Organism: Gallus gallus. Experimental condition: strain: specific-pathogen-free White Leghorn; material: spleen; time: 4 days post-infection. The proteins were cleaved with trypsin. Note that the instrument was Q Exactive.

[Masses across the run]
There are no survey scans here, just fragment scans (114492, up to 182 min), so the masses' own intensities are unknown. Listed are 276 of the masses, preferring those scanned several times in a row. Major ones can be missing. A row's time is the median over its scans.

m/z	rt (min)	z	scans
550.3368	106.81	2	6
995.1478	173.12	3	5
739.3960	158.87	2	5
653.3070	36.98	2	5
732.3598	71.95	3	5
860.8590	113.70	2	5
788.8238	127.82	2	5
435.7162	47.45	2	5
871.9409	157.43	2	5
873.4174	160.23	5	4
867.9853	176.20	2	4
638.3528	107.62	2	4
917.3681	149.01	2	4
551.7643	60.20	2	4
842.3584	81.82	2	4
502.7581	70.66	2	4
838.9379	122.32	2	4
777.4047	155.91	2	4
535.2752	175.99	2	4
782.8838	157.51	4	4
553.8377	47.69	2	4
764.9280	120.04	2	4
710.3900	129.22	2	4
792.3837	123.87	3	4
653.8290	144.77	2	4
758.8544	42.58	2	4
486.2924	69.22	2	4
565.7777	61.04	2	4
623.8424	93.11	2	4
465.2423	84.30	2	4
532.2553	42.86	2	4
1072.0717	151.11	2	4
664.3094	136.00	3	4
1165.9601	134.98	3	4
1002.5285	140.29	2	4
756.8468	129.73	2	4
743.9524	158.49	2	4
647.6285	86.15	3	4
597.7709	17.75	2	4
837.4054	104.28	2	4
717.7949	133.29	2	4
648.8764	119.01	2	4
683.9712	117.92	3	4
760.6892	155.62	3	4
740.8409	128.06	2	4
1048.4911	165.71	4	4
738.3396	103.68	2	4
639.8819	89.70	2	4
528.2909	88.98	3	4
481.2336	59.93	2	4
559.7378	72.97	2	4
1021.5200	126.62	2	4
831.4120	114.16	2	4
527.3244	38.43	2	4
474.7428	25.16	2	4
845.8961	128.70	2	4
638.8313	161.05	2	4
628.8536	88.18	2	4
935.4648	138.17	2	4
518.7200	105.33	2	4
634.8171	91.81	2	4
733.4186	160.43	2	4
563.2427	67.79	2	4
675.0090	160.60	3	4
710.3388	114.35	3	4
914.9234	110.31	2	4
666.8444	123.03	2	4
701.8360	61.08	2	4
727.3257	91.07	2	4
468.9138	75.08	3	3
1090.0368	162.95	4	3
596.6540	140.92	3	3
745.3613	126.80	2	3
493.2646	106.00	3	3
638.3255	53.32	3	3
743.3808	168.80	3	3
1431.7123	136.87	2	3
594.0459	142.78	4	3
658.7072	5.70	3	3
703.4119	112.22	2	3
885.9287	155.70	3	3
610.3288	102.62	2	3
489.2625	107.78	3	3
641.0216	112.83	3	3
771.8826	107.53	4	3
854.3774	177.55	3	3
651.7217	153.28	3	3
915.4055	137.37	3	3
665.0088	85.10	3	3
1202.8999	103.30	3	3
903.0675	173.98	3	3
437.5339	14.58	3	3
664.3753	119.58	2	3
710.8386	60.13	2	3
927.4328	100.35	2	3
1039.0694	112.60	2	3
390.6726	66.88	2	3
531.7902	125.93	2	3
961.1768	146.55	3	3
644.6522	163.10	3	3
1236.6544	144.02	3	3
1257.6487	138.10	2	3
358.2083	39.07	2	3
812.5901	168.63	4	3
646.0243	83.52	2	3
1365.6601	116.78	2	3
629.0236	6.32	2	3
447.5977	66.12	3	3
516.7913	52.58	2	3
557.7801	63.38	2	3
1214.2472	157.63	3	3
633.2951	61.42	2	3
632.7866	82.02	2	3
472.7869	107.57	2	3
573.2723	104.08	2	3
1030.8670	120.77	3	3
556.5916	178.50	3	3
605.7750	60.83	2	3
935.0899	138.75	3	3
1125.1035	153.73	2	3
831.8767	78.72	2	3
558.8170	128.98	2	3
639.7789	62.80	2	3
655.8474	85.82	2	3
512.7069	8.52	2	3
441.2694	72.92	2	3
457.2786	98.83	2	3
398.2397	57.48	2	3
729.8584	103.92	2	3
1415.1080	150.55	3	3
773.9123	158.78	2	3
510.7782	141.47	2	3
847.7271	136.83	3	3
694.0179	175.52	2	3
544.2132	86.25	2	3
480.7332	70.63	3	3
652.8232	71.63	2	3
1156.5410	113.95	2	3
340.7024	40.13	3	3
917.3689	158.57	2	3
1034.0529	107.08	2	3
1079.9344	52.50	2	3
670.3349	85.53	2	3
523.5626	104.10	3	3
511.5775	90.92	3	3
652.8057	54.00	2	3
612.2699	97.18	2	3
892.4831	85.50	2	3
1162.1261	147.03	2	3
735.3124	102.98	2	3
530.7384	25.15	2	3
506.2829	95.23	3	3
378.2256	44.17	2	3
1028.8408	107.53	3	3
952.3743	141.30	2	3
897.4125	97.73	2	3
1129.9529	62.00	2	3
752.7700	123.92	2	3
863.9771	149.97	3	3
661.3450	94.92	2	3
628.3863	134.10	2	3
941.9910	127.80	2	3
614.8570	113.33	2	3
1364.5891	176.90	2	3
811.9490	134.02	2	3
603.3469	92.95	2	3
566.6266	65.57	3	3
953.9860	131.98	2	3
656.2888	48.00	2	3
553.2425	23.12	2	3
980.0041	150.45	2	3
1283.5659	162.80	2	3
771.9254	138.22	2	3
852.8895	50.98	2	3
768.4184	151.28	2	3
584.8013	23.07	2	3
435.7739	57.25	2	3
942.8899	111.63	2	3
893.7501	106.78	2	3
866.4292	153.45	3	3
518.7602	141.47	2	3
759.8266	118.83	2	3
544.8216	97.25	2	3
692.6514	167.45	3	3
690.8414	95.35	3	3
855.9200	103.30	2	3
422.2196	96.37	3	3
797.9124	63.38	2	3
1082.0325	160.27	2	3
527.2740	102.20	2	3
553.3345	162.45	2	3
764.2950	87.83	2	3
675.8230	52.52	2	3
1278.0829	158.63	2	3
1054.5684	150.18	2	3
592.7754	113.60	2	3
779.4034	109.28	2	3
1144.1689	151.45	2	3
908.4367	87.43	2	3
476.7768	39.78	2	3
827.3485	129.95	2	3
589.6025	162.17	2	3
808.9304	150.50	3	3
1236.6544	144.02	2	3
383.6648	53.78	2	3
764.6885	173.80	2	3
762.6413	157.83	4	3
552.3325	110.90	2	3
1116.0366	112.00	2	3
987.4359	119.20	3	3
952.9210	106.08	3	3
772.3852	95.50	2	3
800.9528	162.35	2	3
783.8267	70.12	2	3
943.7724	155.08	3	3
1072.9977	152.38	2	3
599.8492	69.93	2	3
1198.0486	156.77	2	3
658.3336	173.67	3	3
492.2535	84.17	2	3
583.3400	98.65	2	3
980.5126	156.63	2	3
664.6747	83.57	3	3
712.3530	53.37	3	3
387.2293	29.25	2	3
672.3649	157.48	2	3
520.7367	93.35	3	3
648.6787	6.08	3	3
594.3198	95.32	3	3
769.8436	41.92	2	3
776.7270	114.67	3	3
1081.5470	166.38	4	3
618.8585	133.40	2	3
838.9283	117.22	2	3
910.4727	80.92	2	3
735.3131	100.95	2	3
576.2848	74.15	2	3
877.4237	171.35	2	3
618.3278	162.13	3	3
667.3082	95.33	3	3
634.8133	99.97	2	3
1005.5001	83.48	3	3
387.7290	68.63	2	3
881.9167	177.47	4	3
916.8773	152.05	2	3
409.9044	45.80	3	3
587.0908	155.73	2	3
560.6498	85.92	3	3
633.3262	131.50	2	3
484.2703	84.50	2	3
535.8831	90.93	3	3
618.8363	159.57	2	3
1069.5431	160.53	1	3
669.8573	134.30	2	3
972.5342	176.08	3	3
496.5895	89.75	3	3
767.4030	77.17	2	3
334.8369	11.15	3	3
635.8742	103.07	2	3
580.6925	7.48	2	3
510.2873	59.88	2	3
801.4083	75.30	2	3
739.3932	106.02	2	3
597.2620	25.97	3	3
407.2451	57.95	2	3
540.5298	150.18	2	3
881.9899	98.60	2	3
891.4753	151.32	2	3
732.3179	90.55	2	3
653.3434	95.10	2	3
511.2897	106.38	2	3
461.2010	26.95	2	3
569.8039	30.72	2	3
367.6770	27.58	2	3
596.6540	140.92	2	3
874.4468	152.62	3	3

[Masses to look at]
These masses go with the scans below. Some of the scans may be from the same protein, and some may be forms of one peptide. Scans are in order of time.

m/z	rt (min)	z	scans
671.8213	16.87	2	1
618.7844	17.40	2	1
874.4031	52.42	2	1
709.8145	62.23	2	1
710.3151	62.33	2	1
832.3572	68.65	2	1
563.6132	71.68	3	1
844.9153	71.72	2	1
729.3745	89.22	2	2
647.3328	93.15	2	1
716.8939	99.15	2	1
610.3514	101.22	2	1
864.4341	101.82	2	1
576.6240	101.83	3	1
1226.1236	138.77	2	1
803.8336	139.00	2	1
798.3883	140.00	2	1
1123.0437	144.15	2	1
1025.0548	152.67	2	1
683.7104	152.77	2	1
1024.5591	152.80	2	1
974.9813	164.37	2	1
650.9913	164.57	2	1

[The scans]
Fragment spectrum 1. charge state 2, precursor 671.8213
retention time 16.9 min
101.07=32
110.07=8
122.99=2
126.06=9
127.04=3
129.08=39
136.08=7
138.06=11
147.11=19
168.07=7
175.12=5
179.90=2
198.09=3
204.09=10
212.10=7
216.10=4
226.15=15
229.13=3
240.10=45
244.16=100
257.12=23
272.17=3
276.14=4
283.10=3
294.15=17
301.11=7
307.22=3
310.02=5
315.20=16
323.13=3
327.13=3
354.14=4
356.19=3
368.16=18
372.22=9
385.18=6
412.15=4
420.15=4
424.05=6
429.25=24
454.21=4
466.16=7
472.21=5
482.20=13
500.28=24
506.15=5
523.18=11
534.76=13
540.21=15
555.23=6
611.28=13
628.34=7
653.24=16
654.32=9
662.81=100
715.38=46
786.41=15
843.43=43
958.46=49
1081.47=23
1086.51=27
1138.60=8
Possible identities: {"QQQDGASQAGGAPK": 0.99}
Source protein: RNA-binding protein 15 (RBM15, A0A8V1ABA2)
Assigned peaks:
147.11 → y(1)
198.09 → internal SQ-18
216.10 → internal SQ
229.13 → a(2)
240.10 → b(2)-17
257.12 → b(2)
301.11 → internal QDG
368.16 → b(3)-17
372.22 → y(4)
385.18 → b(3)
429.25 → y(5)
482.20 → b(4)-18
500.28 → y(6)
534.76 → y(12)-18(2+)
540.21 → b(5)-17
628.34 → y(7)
662.81 → p-18(2+)
715.38 → y(8)
786.41 → y(9)
843.43 → y(10)
958.46 → y(11)
1081.47 → b(12)-18
1086.51 → y(12)

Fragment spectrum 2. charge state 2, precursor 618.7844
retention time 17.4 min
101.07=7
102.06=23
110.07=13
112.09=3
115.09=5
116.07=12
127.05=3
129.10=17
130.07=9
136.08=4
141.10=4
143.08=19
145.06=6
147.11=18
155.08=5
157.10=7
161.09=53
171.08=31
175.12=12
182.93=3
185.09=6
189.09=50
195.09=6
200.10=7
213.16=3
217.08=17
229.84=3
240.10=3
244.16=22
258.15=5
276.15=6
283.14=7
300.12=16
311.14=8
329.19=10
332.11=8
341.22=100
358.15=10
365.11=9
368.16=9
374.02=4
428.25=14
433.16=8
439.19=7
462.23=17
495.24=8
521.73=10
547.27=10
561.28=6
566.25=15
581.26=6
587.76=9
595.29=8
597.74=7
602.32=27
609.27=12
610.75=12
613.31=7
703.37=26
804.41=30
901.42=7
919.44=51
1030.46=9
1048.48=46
Possible identities: {"TSEDTTSSSPPK": 0.99}
Source protein: Apoptosis inhibitor 5 (API5, Q5ZMW3)
Assigned peaks:
102.06 → E immonium
129.10 → y(1)-18
161.09 → a(2)
171.08 → b(2)-18
185.09 → internal SP
189.09 → b(2)
244.16 → y(2)
300.12 → b(3)-18
332.11 → internal SED
341.22 → y(3)
428.25 → y(4)
433.16 → b(4)
602.32 → y(6)
703.37 → y(7)
804.41 → y(8)
901.42 → y(9)-18
919.44 → y(9)
1030.46 → y(10)-18
1048.48 → y(10)

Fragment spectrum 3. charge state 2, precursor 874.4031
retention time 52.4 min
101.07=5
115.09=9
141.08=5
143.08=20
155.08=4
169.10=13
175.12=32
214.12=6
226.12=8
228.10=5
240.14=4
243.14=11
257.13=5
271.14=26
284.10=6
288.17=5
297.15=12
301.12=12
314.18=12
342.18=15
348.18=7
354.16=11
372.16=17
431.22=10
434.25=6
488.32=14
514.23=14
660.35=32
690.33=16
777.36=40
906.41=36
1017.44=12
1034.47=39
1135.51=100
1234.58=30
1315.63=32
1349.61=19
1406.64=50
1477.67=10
Possible identities: {"AAAGAGDVTQESGTGNWR": 0.99}
Source protein: Dynamin-1-like protein (RCJMB04_2k14, Q5F469)
Assigned peaks:
101.07 → Q immonium
115.09 → a(2)
143.08 → b(2)
175.12 → y(1)
214.12 → b(3)
243.14 → a(4)
257.13 → internal AGAG
271.14 → b(4)
314.18 → a(5)
342.18 → b(5)
514.23 → b(7)
690.33 → y(6)
777.36 → y(7)
906.41 → y(8)
1017.44 → y(9)-17
1034.47 → y(9)
1135.51 → y(10)
1234.58 → y(11)
1349.61 → y(12)
1406.64 → y(13)
1477.67 → y(14)

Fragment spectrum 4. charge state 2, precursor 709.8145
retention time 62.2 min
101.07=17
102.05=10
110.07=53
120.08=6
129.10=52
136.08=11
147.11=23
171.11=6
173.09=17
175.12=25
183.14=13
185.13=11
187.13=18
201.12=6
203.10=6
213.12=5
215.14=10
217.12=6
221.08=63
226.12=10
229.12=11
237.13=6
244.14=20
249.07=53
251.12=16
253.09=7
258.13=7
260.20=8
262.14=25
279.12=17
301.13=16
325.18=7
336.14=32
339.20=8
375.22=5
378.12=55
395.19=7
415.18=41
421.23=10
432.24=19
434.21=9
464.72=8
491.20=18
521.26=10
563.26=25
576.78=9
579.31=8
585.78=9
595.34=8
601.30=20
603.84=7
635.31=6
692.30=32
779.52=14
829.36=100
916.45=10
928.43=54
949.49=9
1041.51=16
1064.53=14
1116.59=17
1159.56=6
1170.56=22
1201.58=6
Possible identities: {"C(+45.99)VELVHEEMQR": 0.99}
Source protein: Dynamin-1-like protein (RCJMB04_2k14, Q5F469)
Assigned peaks:
101.07 → Q immonium
102.05 → E immonium
110.07 → H immonium
175.12 → y(1)
201.12 → internal VE-28
221.08 → a(2)
229.12 → internal VE
237.13 → internal VH
249.07 → b(2)
378.12 → b(3)
415.18 → y(6)(2+)
434.21 → y(3)
464.72 → y(7)(2+)
491.20 → b(4)
521.26 → y(8)(2+)
563.26 → y(4)
576.78 → y(9)-18(2+)
585.78 → y(9)(2+)
635.31 → y(10)(2+)
692.30 → y(5)
829.36 → y(6)
928.43 → y(7)
1041.51 → y(8)
1170.56 → y(9)

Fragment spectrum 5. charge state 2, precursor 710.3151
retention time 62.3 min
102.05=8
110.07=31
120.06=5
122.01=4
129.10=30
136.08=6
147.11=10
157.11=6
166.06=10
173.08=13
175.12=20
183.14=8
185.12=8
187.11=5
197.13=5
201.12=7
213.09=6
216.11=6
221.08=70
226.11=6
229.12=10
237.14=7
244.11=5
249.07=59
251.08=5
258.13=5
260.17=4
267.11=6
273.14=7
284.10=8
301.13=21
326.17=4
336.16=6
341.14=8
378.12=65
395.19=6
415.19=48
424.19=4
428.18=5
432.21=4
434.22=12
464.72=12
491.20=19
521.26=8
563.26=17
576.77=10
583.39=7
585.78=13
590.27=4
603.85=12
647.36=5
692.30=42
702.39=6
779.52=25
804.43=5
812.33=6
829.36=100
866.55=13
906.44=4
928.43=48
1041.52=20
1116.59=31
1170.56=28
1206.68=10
Possible identities: {"C(+45.99)VELVHEEMQR selected as M+1": 0.99}
Source protein: Dynamin-1-like protein (RCJMB04_2k14, Q5F469)
Assigned peaks:
102.05 → E immonium
110.07 → H immonium
122.01 → a(1)
175.12 → y(1)
201.12 → internal VE-28
221.08 → a(2)
229.12 → internal VE
249.07 → b(2)
267.11 → internal HE
378.12 → b(3)
415.19 → y(6)(2+)
434.22 → y(3)
464.72 → y(7)(2+)
491.20 → b(4)
521.26 → y(8)(2+)
563.26 → y(4)
576.77 → y(9)-18(2+)
585.78 → y(9)(2+)
590.27 → b(5)
692.30 → y(5)
812.33 → y(6)-17
829.36 → y(6)
928.43 → y(7)
1041.52 → y(8)
1170.56 → y(9)

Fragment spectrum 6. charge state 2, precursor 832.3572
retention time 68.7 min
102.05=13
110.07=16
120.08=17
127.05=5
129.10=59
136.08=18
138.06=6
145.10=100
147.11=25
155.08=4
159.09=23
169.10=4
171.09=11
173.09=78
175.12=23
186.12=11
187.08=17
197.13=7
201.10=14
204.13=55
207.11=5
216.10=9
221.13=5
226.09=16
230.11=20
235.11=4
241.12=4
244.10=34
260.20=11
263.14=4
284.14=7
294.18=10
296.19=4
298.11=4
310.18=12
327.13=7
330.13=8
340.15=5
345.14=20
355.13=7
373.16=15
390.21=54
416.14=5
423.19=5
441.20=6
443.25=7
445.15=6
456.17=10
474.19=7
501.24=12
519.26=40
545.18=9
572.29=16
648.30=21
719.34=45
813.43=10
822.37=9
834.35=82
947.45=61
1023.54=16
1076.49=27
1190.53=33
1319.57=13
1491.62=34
Possible identities: {"TAGDENEIDAEEWGK": 0.99}
Source protein: Dynamin-1-like protein (RCJMB04_2k14, Q5F469)
Assigned peaks:
102.05 → E immonium
145.10 → a(2)
147.11 → y(1)
155.08 → b(2)-18
173.09 → b(2)
230.11 → b(3)
327.13 → b(4)-18
330.13 → internal AEE
345.14 → b(4)
390.21 → y(3)
416.14 → internal GDEN
445.15 → internal DAEE
456.17 → b(5)-18
474.19 → b(5)
501.24 → y(4)-18
519.26 → y(4)
648.30 → y(5)
719.34 → y(6)
834.35 → y(7)
947.45 → y(8)
1076.49 → y(9)
1190.53 → y(10)
1319.57 → y(11)
1491.62 → y(13)

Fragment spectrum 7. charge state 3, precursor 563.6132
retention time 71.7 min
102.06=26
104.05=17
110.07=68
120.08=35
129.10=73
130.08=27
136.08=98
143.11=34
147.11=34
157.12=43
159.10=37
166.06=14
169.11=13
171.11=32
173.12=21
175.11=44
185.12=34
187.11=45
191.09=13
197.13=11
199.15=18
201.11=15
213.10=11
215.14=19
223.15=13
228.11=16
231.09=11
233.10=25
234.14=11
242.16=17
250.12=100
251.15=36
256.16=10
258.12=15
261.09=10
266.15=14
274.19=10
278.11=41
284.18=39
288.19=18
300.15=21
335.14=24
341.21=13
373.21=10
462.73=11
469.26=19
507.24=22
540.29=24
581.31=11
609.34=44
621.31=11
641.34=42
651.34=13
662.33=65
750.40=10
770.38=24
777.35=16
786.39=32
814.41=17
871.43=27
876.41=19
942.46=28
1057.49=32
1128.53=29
Possible identities: {"NYGILADATETAGQHK": 0.99}
Source protein: Apoptosis inhibitor 5 (API5, Q5ZMW3)
Assigned peaks:
102.06 → E immonium
110.07 → H immonium
136.08 → Y immonium
147.11 → y(1)
250.12 → a(2)
261.09 → b(2)-17
278.11 → b(2)
300.15 → internal LAD
335.14 → b(3)
462.73 → y(9)-18(2+)
469.26 → y(4)
540.29 → y(5)
621.31 → y(12)(2+)
641.34 → y(6)
770.38 → y(7)
871.43 → y(8)
942.46 → y(9)
1057.49 → y(10)
1128.53 → y(11)

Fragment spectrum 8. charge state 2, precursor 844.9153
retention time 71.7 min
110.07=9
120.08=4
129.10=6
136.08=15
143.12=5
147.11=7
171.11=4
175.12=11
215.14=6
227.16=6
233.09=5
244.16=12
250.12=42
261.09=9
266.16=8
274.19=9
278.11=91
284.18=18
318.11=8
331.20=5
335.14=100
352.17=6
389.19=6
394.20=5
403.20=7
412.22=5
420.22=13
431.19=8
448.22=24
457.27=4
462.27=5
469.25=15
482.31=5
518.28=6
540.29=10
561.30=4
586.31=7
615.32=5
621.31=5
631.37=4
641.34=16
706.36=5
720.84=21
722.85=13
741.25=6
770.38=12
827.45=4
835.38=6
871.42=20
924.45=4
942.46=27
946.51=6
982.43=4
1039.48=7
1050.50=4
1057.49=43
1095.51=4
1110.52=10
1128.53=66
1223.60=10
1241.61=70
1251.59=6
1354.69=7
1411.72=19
The same neutral mass as scan 7, in a different charge state and at about the same time. Recurring here: that scan's y(5), y(6), y(7), y(8), y(9), y(10), y(11) and y(12)(2+).
Possible identities: {"NYGILADATETAGQHK": 0.99}
Source protein: Apoptosis inhibitor 5 (API5, Q5ZMW3)
Assigned peaks:
110.07 → H immonium
129.10 → y(1)-18
136.08 → Y immonium
143.12 → internal GI-28
147.11 → y(1)
171.11 → internal GI
250.12 → a(2)
278.11 → b(2)
318.11 → b(3)-17
335.14 → b(3)
420.22 → a(4)
431.19 → b(4)-17
448.22 → b(4)
469.25 → y(4)
540.29 → y(5)
561.30 → b(5)
615.32 → b(6)-17
621.31 → y(12)(2+)
641.34 → y(6)
706.36 → y(14)(2+)
770.38 → y(7)
871.42 → y(8)
924.45 → y(9)-18
942.46 → y(9)
1039.48 → y(10)-18
1057.49 → y(10)
1110.52 → y(11)-18
1128.53 → y(11)
1223.60 → y(12)-18
1241.61 → y(12)
1354.69 → y(13)
1411.72 → y(14)

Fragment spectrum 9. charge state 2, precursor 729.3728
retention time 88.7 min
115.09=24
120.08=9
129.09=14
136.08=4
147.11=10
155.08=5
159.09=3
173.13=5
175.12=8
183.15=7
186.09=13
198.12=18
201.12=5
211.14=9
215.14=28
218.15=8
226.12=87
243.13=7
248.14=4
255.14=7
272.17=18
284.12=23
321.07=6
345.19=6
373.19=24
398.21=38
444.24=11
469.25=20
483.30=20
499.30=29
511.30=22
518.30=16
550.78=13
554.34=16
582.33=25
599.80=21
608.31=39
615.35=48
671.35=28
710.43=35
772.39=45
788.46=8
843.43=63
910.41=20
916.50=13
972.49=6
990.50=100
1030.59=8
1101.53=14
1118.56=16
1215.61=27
Possible identities: {"ELPQFATGDNLPR": 0.99}
Source protein: Apoptosis inhibitor 5 (API5, Q5ZMW3)
Assigned peaks:
120.08 → F immonium
175.12 → y(1)
183.15 → internal LP-28
198.12 → internal PQ-28
211.14 → internal LP
215.14 → a(2)
226.12 → internal PQ
243.13 → b(2)
255.14 → y(2)-17
272.17 → y(2)
373.19 → internal PQF
499.30 → y(4)
550.78 → y(10)-18(2+)
599.80 → y(11)-17(2+)
608.31 → y(11)(2+)
671.35 → y(6)
772.39 → y(7)
843.43 → y(8)
972.49 → y(9)-18
990.50 → y(9)
1101.53 → y(10)-17
1118.56 → y(10)
1215.61 → y(11)

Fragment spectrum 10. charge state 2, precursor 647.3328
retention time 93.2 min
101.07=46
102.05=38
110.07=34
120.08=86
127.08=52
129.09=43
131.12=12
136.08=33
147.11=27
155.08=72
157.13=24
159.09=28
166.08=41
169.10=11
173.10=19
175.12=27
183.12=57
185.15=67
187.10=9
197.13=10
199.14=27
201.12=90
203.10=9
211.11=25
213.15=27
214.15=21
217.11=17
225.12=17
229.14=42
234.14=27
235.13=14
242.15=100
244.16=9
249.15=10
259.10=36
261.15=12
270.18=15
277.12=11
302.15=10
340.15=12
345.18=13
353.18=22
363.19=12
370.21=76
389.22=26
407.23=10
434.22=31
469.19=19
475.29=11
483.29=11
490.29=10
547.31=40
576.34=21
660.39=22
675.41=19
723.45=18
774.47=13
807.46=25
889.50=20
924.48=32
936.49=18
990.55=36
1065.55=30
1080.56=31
Possible identities: {"EVEEFILAESK": 0.99}
Source protein: Apoptosis inhibitor 5 (API5, Q5ZMW3)
Assigned peaks:
102.05 → a(1)
120.08 → F immonium
147.11 → y(1)
201.12 → a(2)
211.11 → b(2)-18
234.14 → y(2)
340.15 → b(3)-18
345.18 → y(3)-18
363.19 → y(3)
434.22 → y(4)
469.19 → b(4)-18
547.31 → y(5)
660.39 → y(6)
807.46 → y(7)
1065.55 → y(9)
Another precursor seems to contribute: GPFTDVVTTNLK [z=2] - b(3) 302.15, y(4) 475.29, y(5) 576.34, y(6) 675.41, y(7) 774.47, y(8) 889.50, y(9) 990.55

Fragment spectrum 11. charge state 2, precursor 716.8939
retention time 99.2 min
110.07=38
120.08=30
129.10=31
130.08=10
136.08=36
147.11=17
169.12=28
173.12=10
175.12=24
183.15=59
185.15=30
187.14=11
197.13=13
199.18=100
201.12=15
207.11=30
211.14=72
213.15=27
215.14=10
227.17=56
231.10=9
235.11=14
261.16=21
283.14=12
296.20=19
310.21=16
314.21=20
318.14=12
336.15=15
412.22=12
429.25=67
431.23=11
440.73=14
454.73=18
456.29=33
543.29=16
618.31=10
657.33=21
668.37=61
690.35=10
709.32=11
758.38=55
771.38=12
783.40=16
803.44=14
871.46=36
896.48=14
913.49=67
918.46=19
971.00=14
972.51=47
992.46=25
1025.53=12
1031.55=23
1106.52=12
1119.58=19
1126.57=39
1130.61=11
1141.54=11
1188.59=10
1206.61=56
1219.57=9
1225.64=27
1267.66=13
Possible identities: {"LLSFTLTNNPANK": 0.99}
Source protein: ATP synthase F(0) complex subunit 8 (MT-ATP8, P14093)
Assigned peaks:
120.08 → F immonium
147.11 → y(1)
199.18 → a(2)
227.17 → b(2)
261.16 → y(2)
296.20 → b(3)-18
314.21 → b(3)
412.22 → y(4)-17
429.25 → y(4)
543.29 → y(5)
657.33 → y(6)
758.38 → y(7)
871.46 → y(8)
972.51 → y(9)
1119.58 → y(10)
1206.61 → y(11)

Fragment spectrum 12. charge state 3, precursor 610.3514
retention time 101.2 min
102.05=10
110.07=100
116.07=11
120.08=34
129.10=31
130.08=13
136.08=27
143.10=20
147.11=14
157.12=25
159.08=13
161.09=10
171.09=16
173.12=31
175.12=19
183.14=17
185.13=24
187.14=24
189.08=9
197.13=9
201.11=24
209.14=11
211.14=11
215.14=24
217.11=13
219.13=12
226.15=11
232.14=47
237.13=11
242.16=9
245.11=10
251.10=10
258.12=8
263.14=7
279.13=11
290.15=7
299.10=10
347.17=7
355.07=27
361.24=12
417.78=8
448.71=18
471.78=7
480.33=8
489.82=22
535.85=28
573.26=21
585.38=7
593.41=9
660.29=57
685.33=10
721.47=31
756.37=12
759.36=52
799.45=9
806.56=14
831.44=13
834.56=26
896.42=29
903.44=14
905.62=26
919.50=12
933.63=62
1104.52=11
Possible identities: {"RPLILQLVHVSPEDGR": 0.99}
Source protein: Dynamin-1-like protein (RCJMB04_2k14, Q5F469)
Assigned peaks:
110.07 → H immonium
175.12 → y(1)
232.14 → y(2)
237.13 → b(2)-17
347.17 → y(3)
361.24 → b(6)(2+)
417.78 → b(7)(2+)
448.71 → y(8)(2+)
480.33 → b(4)
535.85 → b(9)(2+)
573.26 → y(5)
585.38 → b(10)(2+)
593.41 → b(5)
660.29 → y(6)
721.47 → b(6)
759.36 → y(7)
799.45 → b(14)(2+)
806.56 → a(7)
834.56 → b(7)
896.42 → y(8)
933.63 → b(8)

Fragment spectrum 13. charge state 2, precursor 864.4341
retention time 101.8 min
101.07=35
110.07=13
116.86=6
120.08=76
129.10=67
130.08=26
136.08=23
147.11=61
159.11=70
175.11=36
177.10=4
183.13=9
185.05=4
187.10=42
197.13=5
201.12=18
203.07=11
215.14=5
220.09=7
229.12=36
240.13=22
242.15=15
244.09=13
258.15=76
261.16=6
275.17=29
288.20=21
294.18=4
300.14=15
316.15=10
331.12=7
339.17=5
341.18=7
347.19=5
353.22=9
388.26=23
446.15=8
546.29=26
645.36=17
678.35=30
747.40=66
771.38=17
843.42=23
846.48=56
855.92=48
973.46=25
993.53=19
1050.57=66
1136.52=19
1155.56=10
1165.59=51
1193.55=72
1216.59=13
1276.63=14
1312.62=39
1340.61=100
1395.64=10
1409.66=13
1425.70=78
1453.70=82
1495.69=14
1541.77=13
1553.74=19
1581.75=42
Possible identities: {"SVADSIRDEYGFLQK": 0.99}
Source protein: Dynamin-1-like protein (RCJMB04_2k14, Q5F469)
Assigned peaks:
120.08 → F immonium
130.08 → y(1)-17
136.08 → Y immonium
147.11 → y(1)
185.05 → internal DS-18
187.10 → b(2)
201.12 → internal SI
203.07 → internal DS
240.13 → b(3)-18
242.15 → internal LQ
258.15 → b(3)
261.16 → internal FL
275.17 → y(2)
316.15 → internal DSI
388.26 → y(3)
678.35 → y(11)(2+)
771.38 → y(13)(2+)
855.92 → p-17(2+)
973.46 → b(9)
1136.52 → b(10)
1155.56 → y(9)
1193.55 → b(11)
1312.62 → a(12)
1340.61 → b(12)
1425.70 → a(13)
1453.70 → b(13)
1541.77 → y(13)
1581.75 → b(14)

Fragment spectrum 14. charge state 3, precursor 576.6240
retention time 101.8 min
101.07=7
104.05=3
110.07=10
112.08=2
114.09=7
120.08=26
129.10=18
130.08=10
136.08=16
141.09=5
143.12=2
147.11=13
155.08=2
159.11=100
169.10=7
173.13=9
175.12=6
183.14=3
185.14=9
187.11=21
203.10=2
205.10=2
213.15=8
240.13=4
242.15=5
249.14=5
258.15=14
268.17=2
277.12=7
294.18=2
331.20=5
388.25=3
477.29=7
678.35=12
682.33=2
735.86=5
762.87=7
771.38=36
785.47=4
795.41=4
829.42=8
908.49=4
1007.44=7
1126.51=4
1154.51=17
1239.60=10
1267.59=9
The same neutral mass as scan 13, at another charge and at about the same time. The peaks in common include scan 13's b(2), b(3), y(1), y(3), y(11)(2+) and y(13)(2+).
Possible identities: {"SVADSIRDEYGFLQK": 0.90}
Source protein: Dynamin-1-like protein (RCJMB04_2k14, Q5F469)
Assigned peaks:
101.07 → Q immonium
120.08 → F immonium
136.08 → Y immonium
147.11 → y(1)
159.11 → a(2)
169.10 → b(2)-18
187.11 → b(2)
205.10 → internal GF
240.13 → b(3)-18
242.15 → internal LQ
258.15 → b(3)
268.17 → y(4)(2+)
388.25 → y(3)
678.35 → y(11)(2+)
735.86 → y(12)(2+)
762.87 → y(13)-17(2+)
771.38 → y(13)(2+)

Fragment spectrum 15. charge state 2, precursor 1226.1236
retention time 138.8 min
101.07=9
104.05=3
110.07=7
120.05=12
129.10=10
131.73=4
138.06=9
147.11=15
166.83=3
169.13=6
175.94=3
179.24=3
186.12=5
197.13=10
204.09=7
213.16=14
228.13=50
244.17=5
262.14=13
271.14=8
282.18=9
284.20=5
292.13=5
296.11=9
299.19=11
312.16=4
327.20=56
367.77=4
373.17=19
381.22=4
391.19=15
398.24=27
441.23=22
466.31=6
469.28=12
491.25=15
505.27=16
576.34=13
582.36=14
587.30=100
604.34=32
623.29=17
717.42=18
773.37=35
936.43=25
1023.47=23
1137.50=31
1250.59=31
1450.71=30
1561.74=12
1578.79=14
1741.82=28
Possible identities: {"INVLAAQYQSLLNSYGEPVEDK": 0.98}
Source protein: Dynamin-1-like protein (RCJMB04_2k14, Q5F469)
Assigned peaks:
101.07 → Q immonium
129.10 → y(1)-18
147.11 → y(1)
169.13 → internal PV-28
197.13 → internal PV
228.13 → b(2)
262.14 → y(2)
271.14 → internal AAQ
292.13 → internal QY
327.20 → b(3)
373.17 → y(3)-18
391.19 → y(3)
398.24 → internal NVLA
582.36 → b(6)
587.30 → y(5)
773.37 → y(7)
936.43 → y(8)
1023.47 → y(9)
1137.50 → y(10)
1250.59 → y(11)
1450.71 → y(13)
1561.74 → y(14)-17
1578.79 → y(14)
1741.82 → y(15)

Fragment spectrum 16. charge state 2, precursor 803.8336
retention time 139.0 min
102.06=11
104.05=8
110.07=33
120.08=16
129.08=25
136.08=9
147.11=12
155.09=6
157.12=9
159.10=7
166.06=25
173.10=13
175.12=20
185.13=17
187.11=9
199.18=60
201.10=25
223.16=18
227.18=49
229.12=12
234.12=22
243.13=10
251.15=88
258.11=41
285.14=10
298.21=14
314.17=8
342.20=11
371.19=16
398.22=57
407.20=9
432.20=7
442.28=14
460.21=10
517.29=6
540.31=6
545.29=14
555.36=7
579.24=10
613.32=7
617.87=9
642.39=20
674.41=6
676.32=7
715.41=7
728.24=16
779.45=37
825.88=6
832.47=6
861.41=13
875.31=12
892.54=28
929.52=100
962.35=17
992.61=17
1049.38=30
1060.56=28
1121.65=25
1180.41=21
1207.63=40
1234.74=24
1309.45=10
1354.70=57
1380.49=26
Possible identities: {"LLAEMSSFC(+45.99)GDMEK": 0.99}
Source protein: Apoptosis inhibitor 5 (API5, Q5ZMW3)
Assigned peaks:
102.06 → E immonium
104.05 → M immonium
120.08 → F immonium
199.18 → a(2)
227.18 → b(2)
314.17 → internal LAE
407.20 → y(3)
579.24 → y(5)
728.24 → y(6)
861.41 → b(8)-18
875.31 → y(7)
962.35 → y(8)
1049.38 → y(9)
1180.41 → y(10)
1309.45 → y(11)
1380.49 → y(12)
Another precursor seems to contribute: LHFFMPGFAPLTAR [z=2] - y(1) 175.12, b(2) 251.15, b(3) 398.22, b(4) 545.29, b(5) 676.32, y(8) 832.47, y(9) 929.52, y(10) 1060.56, y(11) 1207.63, y(12) 1354.70

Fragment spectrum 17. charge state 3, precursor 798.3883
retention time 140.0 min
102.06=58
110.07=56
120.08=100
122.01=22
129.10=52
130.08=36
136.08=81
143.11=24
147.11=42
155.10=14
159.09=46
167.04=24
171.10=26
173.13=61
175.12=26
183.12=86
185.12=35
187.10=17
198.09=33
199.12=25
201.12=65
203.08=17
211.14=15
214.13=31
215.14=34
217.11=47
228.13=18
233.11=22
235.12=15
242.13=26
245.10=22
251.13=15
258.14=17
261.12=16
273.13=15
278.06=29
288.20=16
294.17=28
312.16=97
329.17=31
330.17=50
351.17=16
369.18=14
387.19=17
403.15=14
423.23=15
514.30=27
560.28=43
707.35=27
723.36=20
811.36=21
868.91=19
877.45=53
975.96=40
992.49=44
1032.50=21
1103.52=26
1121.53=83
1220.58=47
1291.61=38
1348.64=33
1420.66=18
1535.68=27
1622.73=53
Possible identities: {"ISELGSALSDEAVEDGLFHEFK": 0.99}
Source protein: RNA-binding protein 15 (RBM15, A0A8V1ABA2)
Assigned peaks:
102.06 → E immonium
110.07 → H immonium
120.08 → F immonium
147.11 → y(1)
173.13 → a(2)
201.12 → b(2)
258.14 → internal LGS
312.16 → b(3)-18
330.17 → b(3)
387.19 → internal SELG
403.15 → internal SDEA
423.23 → y(3)
560.28 → y(4)
707.35 → y(5)
877.45 → y(7)
975.96 → y(18)(2+)
992.49 → y(8)
1032.50 → y(19)(2+)
1103.52 → y(9)-18
1121.53 → y(9)
1220.58 → y(10)
1291.61 → y(11)
1420.66 → y(12)
1535.68 → y(13)
1622.73 → y(14)

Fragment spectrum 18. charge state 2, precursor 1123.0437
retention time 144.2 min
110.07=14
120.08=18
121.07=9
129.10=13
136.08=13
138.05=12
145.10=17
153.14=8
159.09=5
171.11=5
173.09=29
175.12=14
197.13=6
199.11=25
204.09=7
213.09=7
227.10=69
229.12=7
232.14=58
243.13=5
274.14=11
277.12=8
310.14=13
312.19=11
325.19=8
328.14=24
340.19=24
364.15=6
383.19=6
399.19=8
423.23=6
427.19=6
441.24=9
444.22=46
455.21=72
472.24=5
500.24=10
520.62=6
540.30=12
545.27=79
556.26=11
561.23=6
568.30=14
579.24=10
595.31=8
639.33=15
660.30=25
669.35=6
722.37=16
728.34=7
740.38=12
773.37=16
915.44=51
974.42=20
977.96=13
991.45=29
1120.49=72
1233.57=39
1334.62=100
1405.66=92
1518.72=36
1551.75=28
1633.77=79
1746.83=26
Possible identities: {"LEEPSLRC(+45.99)VELVHEEMQR selected as M+2": 0.35}
Source protein: Dynamin-1-like protein (RCJMB04_2k14, Q5F469), if the peptide is right
Assigned peaks:
110.07 → H immonium
175.12 → y(1)
243.13 → b(2)
556.26 → b(5)
669.35 → b(6)
1551.75 → b(13)

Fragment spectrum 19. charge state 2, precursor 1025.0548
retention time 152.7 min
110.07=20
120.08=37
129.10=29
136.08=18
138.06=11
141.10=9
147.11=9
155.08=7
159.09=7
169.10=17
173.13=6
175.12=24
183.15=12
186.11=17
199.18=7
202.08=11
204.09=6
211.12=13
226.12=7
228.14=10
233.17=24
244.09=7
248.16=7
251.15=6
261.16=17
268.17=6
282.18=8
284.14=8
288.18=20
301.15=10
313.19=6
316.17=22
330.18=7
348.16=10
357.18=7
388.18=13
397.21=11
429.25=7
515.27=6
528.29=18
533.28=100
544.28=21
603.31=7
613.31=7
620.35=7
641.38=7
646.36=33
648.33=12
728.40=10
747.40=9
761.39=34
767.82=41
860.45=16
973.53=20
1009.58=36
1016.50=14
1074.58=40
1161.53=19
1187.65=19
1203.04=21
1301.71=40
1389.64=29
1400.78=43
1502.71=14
Possible identities: {"IFSSNVVNLTLVDLPGMTK selected as M+1": 0.98}
Source protein: Dynamin-1-like protein (RCJMB04_2k14, Q5F469)
Assigned peaks:
120.08 → F immonium
147.11 → y(1)
155.08 → internal PG
202.08 → internal SN
228.14 → internal NL
233.17 → a(2)
248.16 → y(2)
261.16 → b(2)
268.17 → internal LPG
301.15 → internal SNV
313.19 → internal NVV
330.18 → b(3)-18
388.18 → internal SSNV
515.27 → y(5)-18
533.28 → y(5)
646.36 → y(6)
648.33 → b(6)
747.40 → b(7)
761.39 → y(7)
860.45 → y(8)
973.53 → y(9)
1074.58 → y(10)
1187.65 → y(11)
1301.71 → y(12)
1400.78 → y(13)

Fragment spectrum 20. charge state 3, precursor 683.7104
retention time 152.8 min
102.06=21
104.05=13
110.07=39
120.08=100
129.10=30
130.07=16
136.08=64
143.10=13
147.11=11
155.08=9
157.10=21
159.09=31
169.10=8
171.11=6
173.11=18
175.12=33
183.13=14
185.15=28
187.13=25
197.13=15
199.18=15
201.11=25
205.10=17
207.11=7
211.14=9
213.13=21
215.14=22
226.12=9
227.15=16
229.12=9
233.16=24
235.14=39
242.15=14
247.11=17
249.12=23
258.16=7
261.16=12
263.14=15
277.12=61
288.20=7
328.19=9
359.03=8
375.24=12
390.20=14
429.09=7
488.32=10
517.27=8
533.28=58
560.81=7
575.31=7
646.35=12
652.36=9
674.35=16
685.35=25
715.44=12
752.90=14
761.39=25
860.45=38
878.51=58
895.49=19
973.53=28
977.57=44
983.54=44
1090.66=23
Possible identities: {"IFSSNVVNLTLVDLPGMTK selected as M+1": 0.90}
Source protein: Dynamin-1-like protein (RCJMB04_2k14, Q5F469)
Assigned peaks:
104.05 → M immonium
120.08 → F immonium
129.10 → y(1)-18
147.11 → y(1)
233.16 → a(2)
261.16 → b(2)
328.19 → internal LVD
533.28 → y(5)
646.35 → y(6)
761.39 → y(7)
860.45 → y(8)

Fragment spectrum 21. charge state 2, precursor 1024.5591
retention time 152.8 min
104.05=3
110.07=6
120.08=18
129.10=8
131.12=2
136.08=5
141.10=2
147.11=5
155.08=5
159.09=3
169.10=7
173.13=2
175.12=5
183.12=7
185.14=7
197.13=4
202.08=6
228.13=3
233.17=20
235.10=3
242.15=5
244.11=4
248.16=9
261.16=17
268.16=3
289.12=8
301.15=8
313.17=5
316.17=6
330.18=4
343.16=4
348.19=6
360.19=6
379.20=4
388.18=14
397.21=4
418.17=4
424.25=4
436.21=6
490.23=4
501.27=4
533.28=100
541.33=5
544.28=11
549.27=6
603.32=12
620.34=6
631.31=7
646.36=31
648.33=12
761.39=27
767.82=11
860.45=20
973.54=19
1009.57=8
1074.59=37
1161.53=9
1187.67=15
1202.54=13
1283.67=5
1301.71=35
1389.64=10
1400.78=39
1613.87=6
Possible identities: {"IFSSNVVNLTLVDLPGMTK": 0.99}
Source protein: Dynamin-1-like protein (RCJMB04_2k14, Q5F469)
Assigned peaks:
104.05 → M immonium
120.08 → F immonium
129.10 → y(1)-18
147.11 → y(1)
155.08 → internal PG
202.08 → internal SN
228.13 → internal NL
233.17 → a(2)
248.16 → y(2)
261.16 → b(2)
268.16 → internal LPG
289.12 → internal SSN
301.15 → internal SNV
330.18 → b(3)-18
348.19 → b(3)
379.20 → y(3)
388.18 → internal SSNV
533.28 → y(5)
549.27 → b(5)
620.34 → a(6)
631.31 → b(6)-17
646.36 → y(6)
648.33 → b(6)
761.39 → y(7)
860.45 → y(8)
973.54 → y(9)
1074.59 → y(10)
1187.67 → y(11)
1301.71 → y(12)
1400.78 → y(13)

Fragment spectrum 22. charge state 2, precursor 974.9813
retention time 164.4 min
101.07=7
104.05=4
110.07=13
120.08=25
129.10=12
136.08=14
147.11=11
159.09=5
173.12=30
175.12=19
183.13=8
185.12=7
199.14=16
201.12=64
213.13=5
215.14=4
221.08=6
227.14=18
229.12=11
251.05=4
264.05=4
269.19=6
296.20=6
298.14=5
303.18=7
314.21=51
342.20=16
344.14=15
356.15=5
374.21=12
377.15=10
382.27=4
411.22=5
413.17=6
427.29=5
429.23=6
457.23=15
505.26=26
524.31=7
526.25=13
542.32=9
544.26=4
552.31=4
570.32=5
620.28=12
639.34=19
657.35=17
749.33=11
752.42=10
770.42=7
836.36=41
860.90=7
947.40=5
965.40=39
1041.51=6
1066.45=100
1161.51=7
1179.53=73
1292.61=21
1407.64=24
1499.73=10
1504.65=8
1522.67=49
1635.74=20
Possible identities: {"SLLLDDLLTESEDMAQR": 0.99}
Source protein: Dynamin-1-like protein (RCJMB04_2k14, Q5F469)
Assigned peaks:
101.07 → Q immonium
104.05 → M immonium
175.12 → y(1)
201.12 → b(2)
215.14 → internal LT
229.12 → internal LD
296.20 → b(3)-18
303.18 → y(2)
314.21 → b(3)
342.20 → internal LLD
344.14 → internal LDD
374.21 → y(3)
427.29 → b(4)
457.23 → internal LLDD
505.26 → y(4)
524.31 → b(5)-18
542.32 → b(5)
620.28 → y(5)
639.34 → b(6)-18
657.35 → b(6)
749.33 → y(6)
752.42 → b(7)-18
770.42 → b(7)
836.36 → y(7)
947.40 → y(8)-18
965.40 → y(8)
1066.45 → y(9)
1161.51 → y(10)-18
1179.53 → y(10)
1292.61 → y(11)
1407.64 → y(12)
1504.65 → y(13)-18
1522.67 → y(13)
1635.74 → y(14)

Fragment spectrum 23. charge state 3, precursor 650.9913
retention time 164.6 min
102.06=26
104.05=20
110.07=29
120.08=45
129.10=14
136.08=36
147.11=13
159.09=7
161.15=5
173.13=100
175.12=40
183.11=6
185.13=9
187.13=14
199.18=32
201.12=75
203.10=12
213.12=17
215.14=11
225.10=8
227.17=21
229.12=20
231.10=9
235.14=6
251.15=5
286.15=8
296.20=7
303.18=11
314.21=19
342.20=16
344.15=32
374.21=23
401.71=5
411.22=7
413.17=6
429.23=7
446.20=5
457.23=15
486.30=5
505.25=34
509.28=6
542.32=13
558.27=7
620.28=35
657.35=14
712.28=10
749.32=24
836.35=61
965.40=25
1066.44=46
Possible identities: {"SLLLDDLLTESEDMAQR selected as M+2": 0.99}
Source protein: Dynamin-1-like protein (RCJMB04_2k14, Q5F469)
Assigned peaks:
102.06 → E immonium
104.05 → M immonium
173.13 → a(2)
175.12 → y(1)
183.11 → b(2)-18
201.12 → b(2)
203.10 → internal TE-28
215.14 → internal LT
229.12 → internal LD
231.10 → internal TE
286.15 → y(2)-17
296.20 → b(3)-18
303.18 → y(2)
314.21 → b(3)
342.20 → internal LLD
344.15 → internal LDD
374.21 → y(3)
457.23 → internal LLDD
505.25 → y(4)
542.32 → b(5)
620.28 → y(5)
657.35 → b(6)
749.32 → y(6)
836.35 → y(7)
965.40 → y(8)
1066.44 → y(9)

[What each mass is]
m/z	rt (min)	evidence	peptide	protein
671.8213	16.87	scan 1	QQQDGASQAGGAPK	RBM15
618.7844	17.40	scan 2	TSEDTTSSSPPK	API5
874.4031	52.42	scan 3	AAAGAGDVTQESGTGNWR	Dynamin-1-like protein (Q5F469)
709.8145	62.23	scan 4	C(+45.99)VELVHEEMQR	Dynamin-1-like protein (Q5F469)
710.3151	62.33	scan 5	C(+45.99)VELVHEEMQR selected as M+1	Dynamin-1-like protein (Q5F469)
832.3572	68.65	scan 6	TAGDENEIDAEEWGK	Dynamin-1-like protein (Q5F469)
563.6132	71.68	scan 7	NYGILADATETAGQHK	API5
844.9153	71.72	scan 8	NYGILADATETAGQHK	API5
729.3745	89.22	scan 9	ELPQFATGDNLPR	API5
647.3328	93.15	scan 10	EVEEFILAESK	API5
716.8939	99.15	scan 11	LLSFTLTNNPANK	MT-ATP8
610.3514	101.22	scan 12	RPLILQLVHVSPEDGR	Dynamin-1-like protein (Q5F469)
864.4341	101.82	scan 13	SVADSIRDEYGFLQK	Dynamin-1-like protein (Q5F469)
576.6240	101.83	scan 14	SVADSIRDEYGFLQK	Dynamin-1-like protein (Q5F469)
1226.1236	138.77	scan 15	INVLAAQYQSLLNSYGEPVEDK	Dynamin-1-like protein (Q5F469)
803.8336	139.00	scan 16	LLAEMSSFC(+45.99)GDMEK	API5
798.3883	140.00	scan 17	ISELGSALSDEAVEDGLFHEFK	RBM15
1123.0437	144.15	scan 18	LEEPSLRC(+45.99)VELVHEEMQR selected as M+2 (only a guess)	Dynamin-1-like protein (Q5F469), if the peptide is right
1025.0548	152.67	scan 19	IFSSNVVNLTLVDLPGMTK selected as M+1	Dynamin-1-like protein (Q5F469)
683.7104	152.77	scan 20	IFSSNVVNLTLVDLPGMTK selected as M+1	Dynamin-1-like protein (Q5F469)
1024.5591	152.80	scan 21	IFSSNVVNLTLVDLPGMTK	Dynamin-1-like protein (Q5F469)
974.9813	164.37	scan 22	SLLLDDLLTESEDMAQR	Dynamin-1-like protein (Q5F469)
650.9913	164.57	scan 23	SLLLDDLLTESEDMAQR selected as M+2	Dynamin-1-like protein (Q5F469)

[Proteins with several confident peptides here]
- Scans 1 and 17: 2 peptides of RNA-binding protein 15 (RBM15, A0A8V1ABA2). These scans cover residues 145-166 and 769-782 of its 955 residues.
- Scans 2, 7, 8, 9, 10 and 16: 5 peptides of Apoptosis inhibitor 5 (API5, Q5ZMW3). These scans cover residues 10-25, 85-97, 170-180, 289-302 and 456-467 of its 523 residues.
- Scans 3, 4, 5, 6, 12, 13, 14, 15, 19, 20, 21, 22 and 23: 8 peptides of Dynamin-1-like protein (RCJMB04_2k14, Q5F469). These scans cover residues 61-76, 78-92, 134-152, 257-271, 308-329, 431-441, 533-550 and 653-669 of its 696 residues. Scan 18 may belong here too.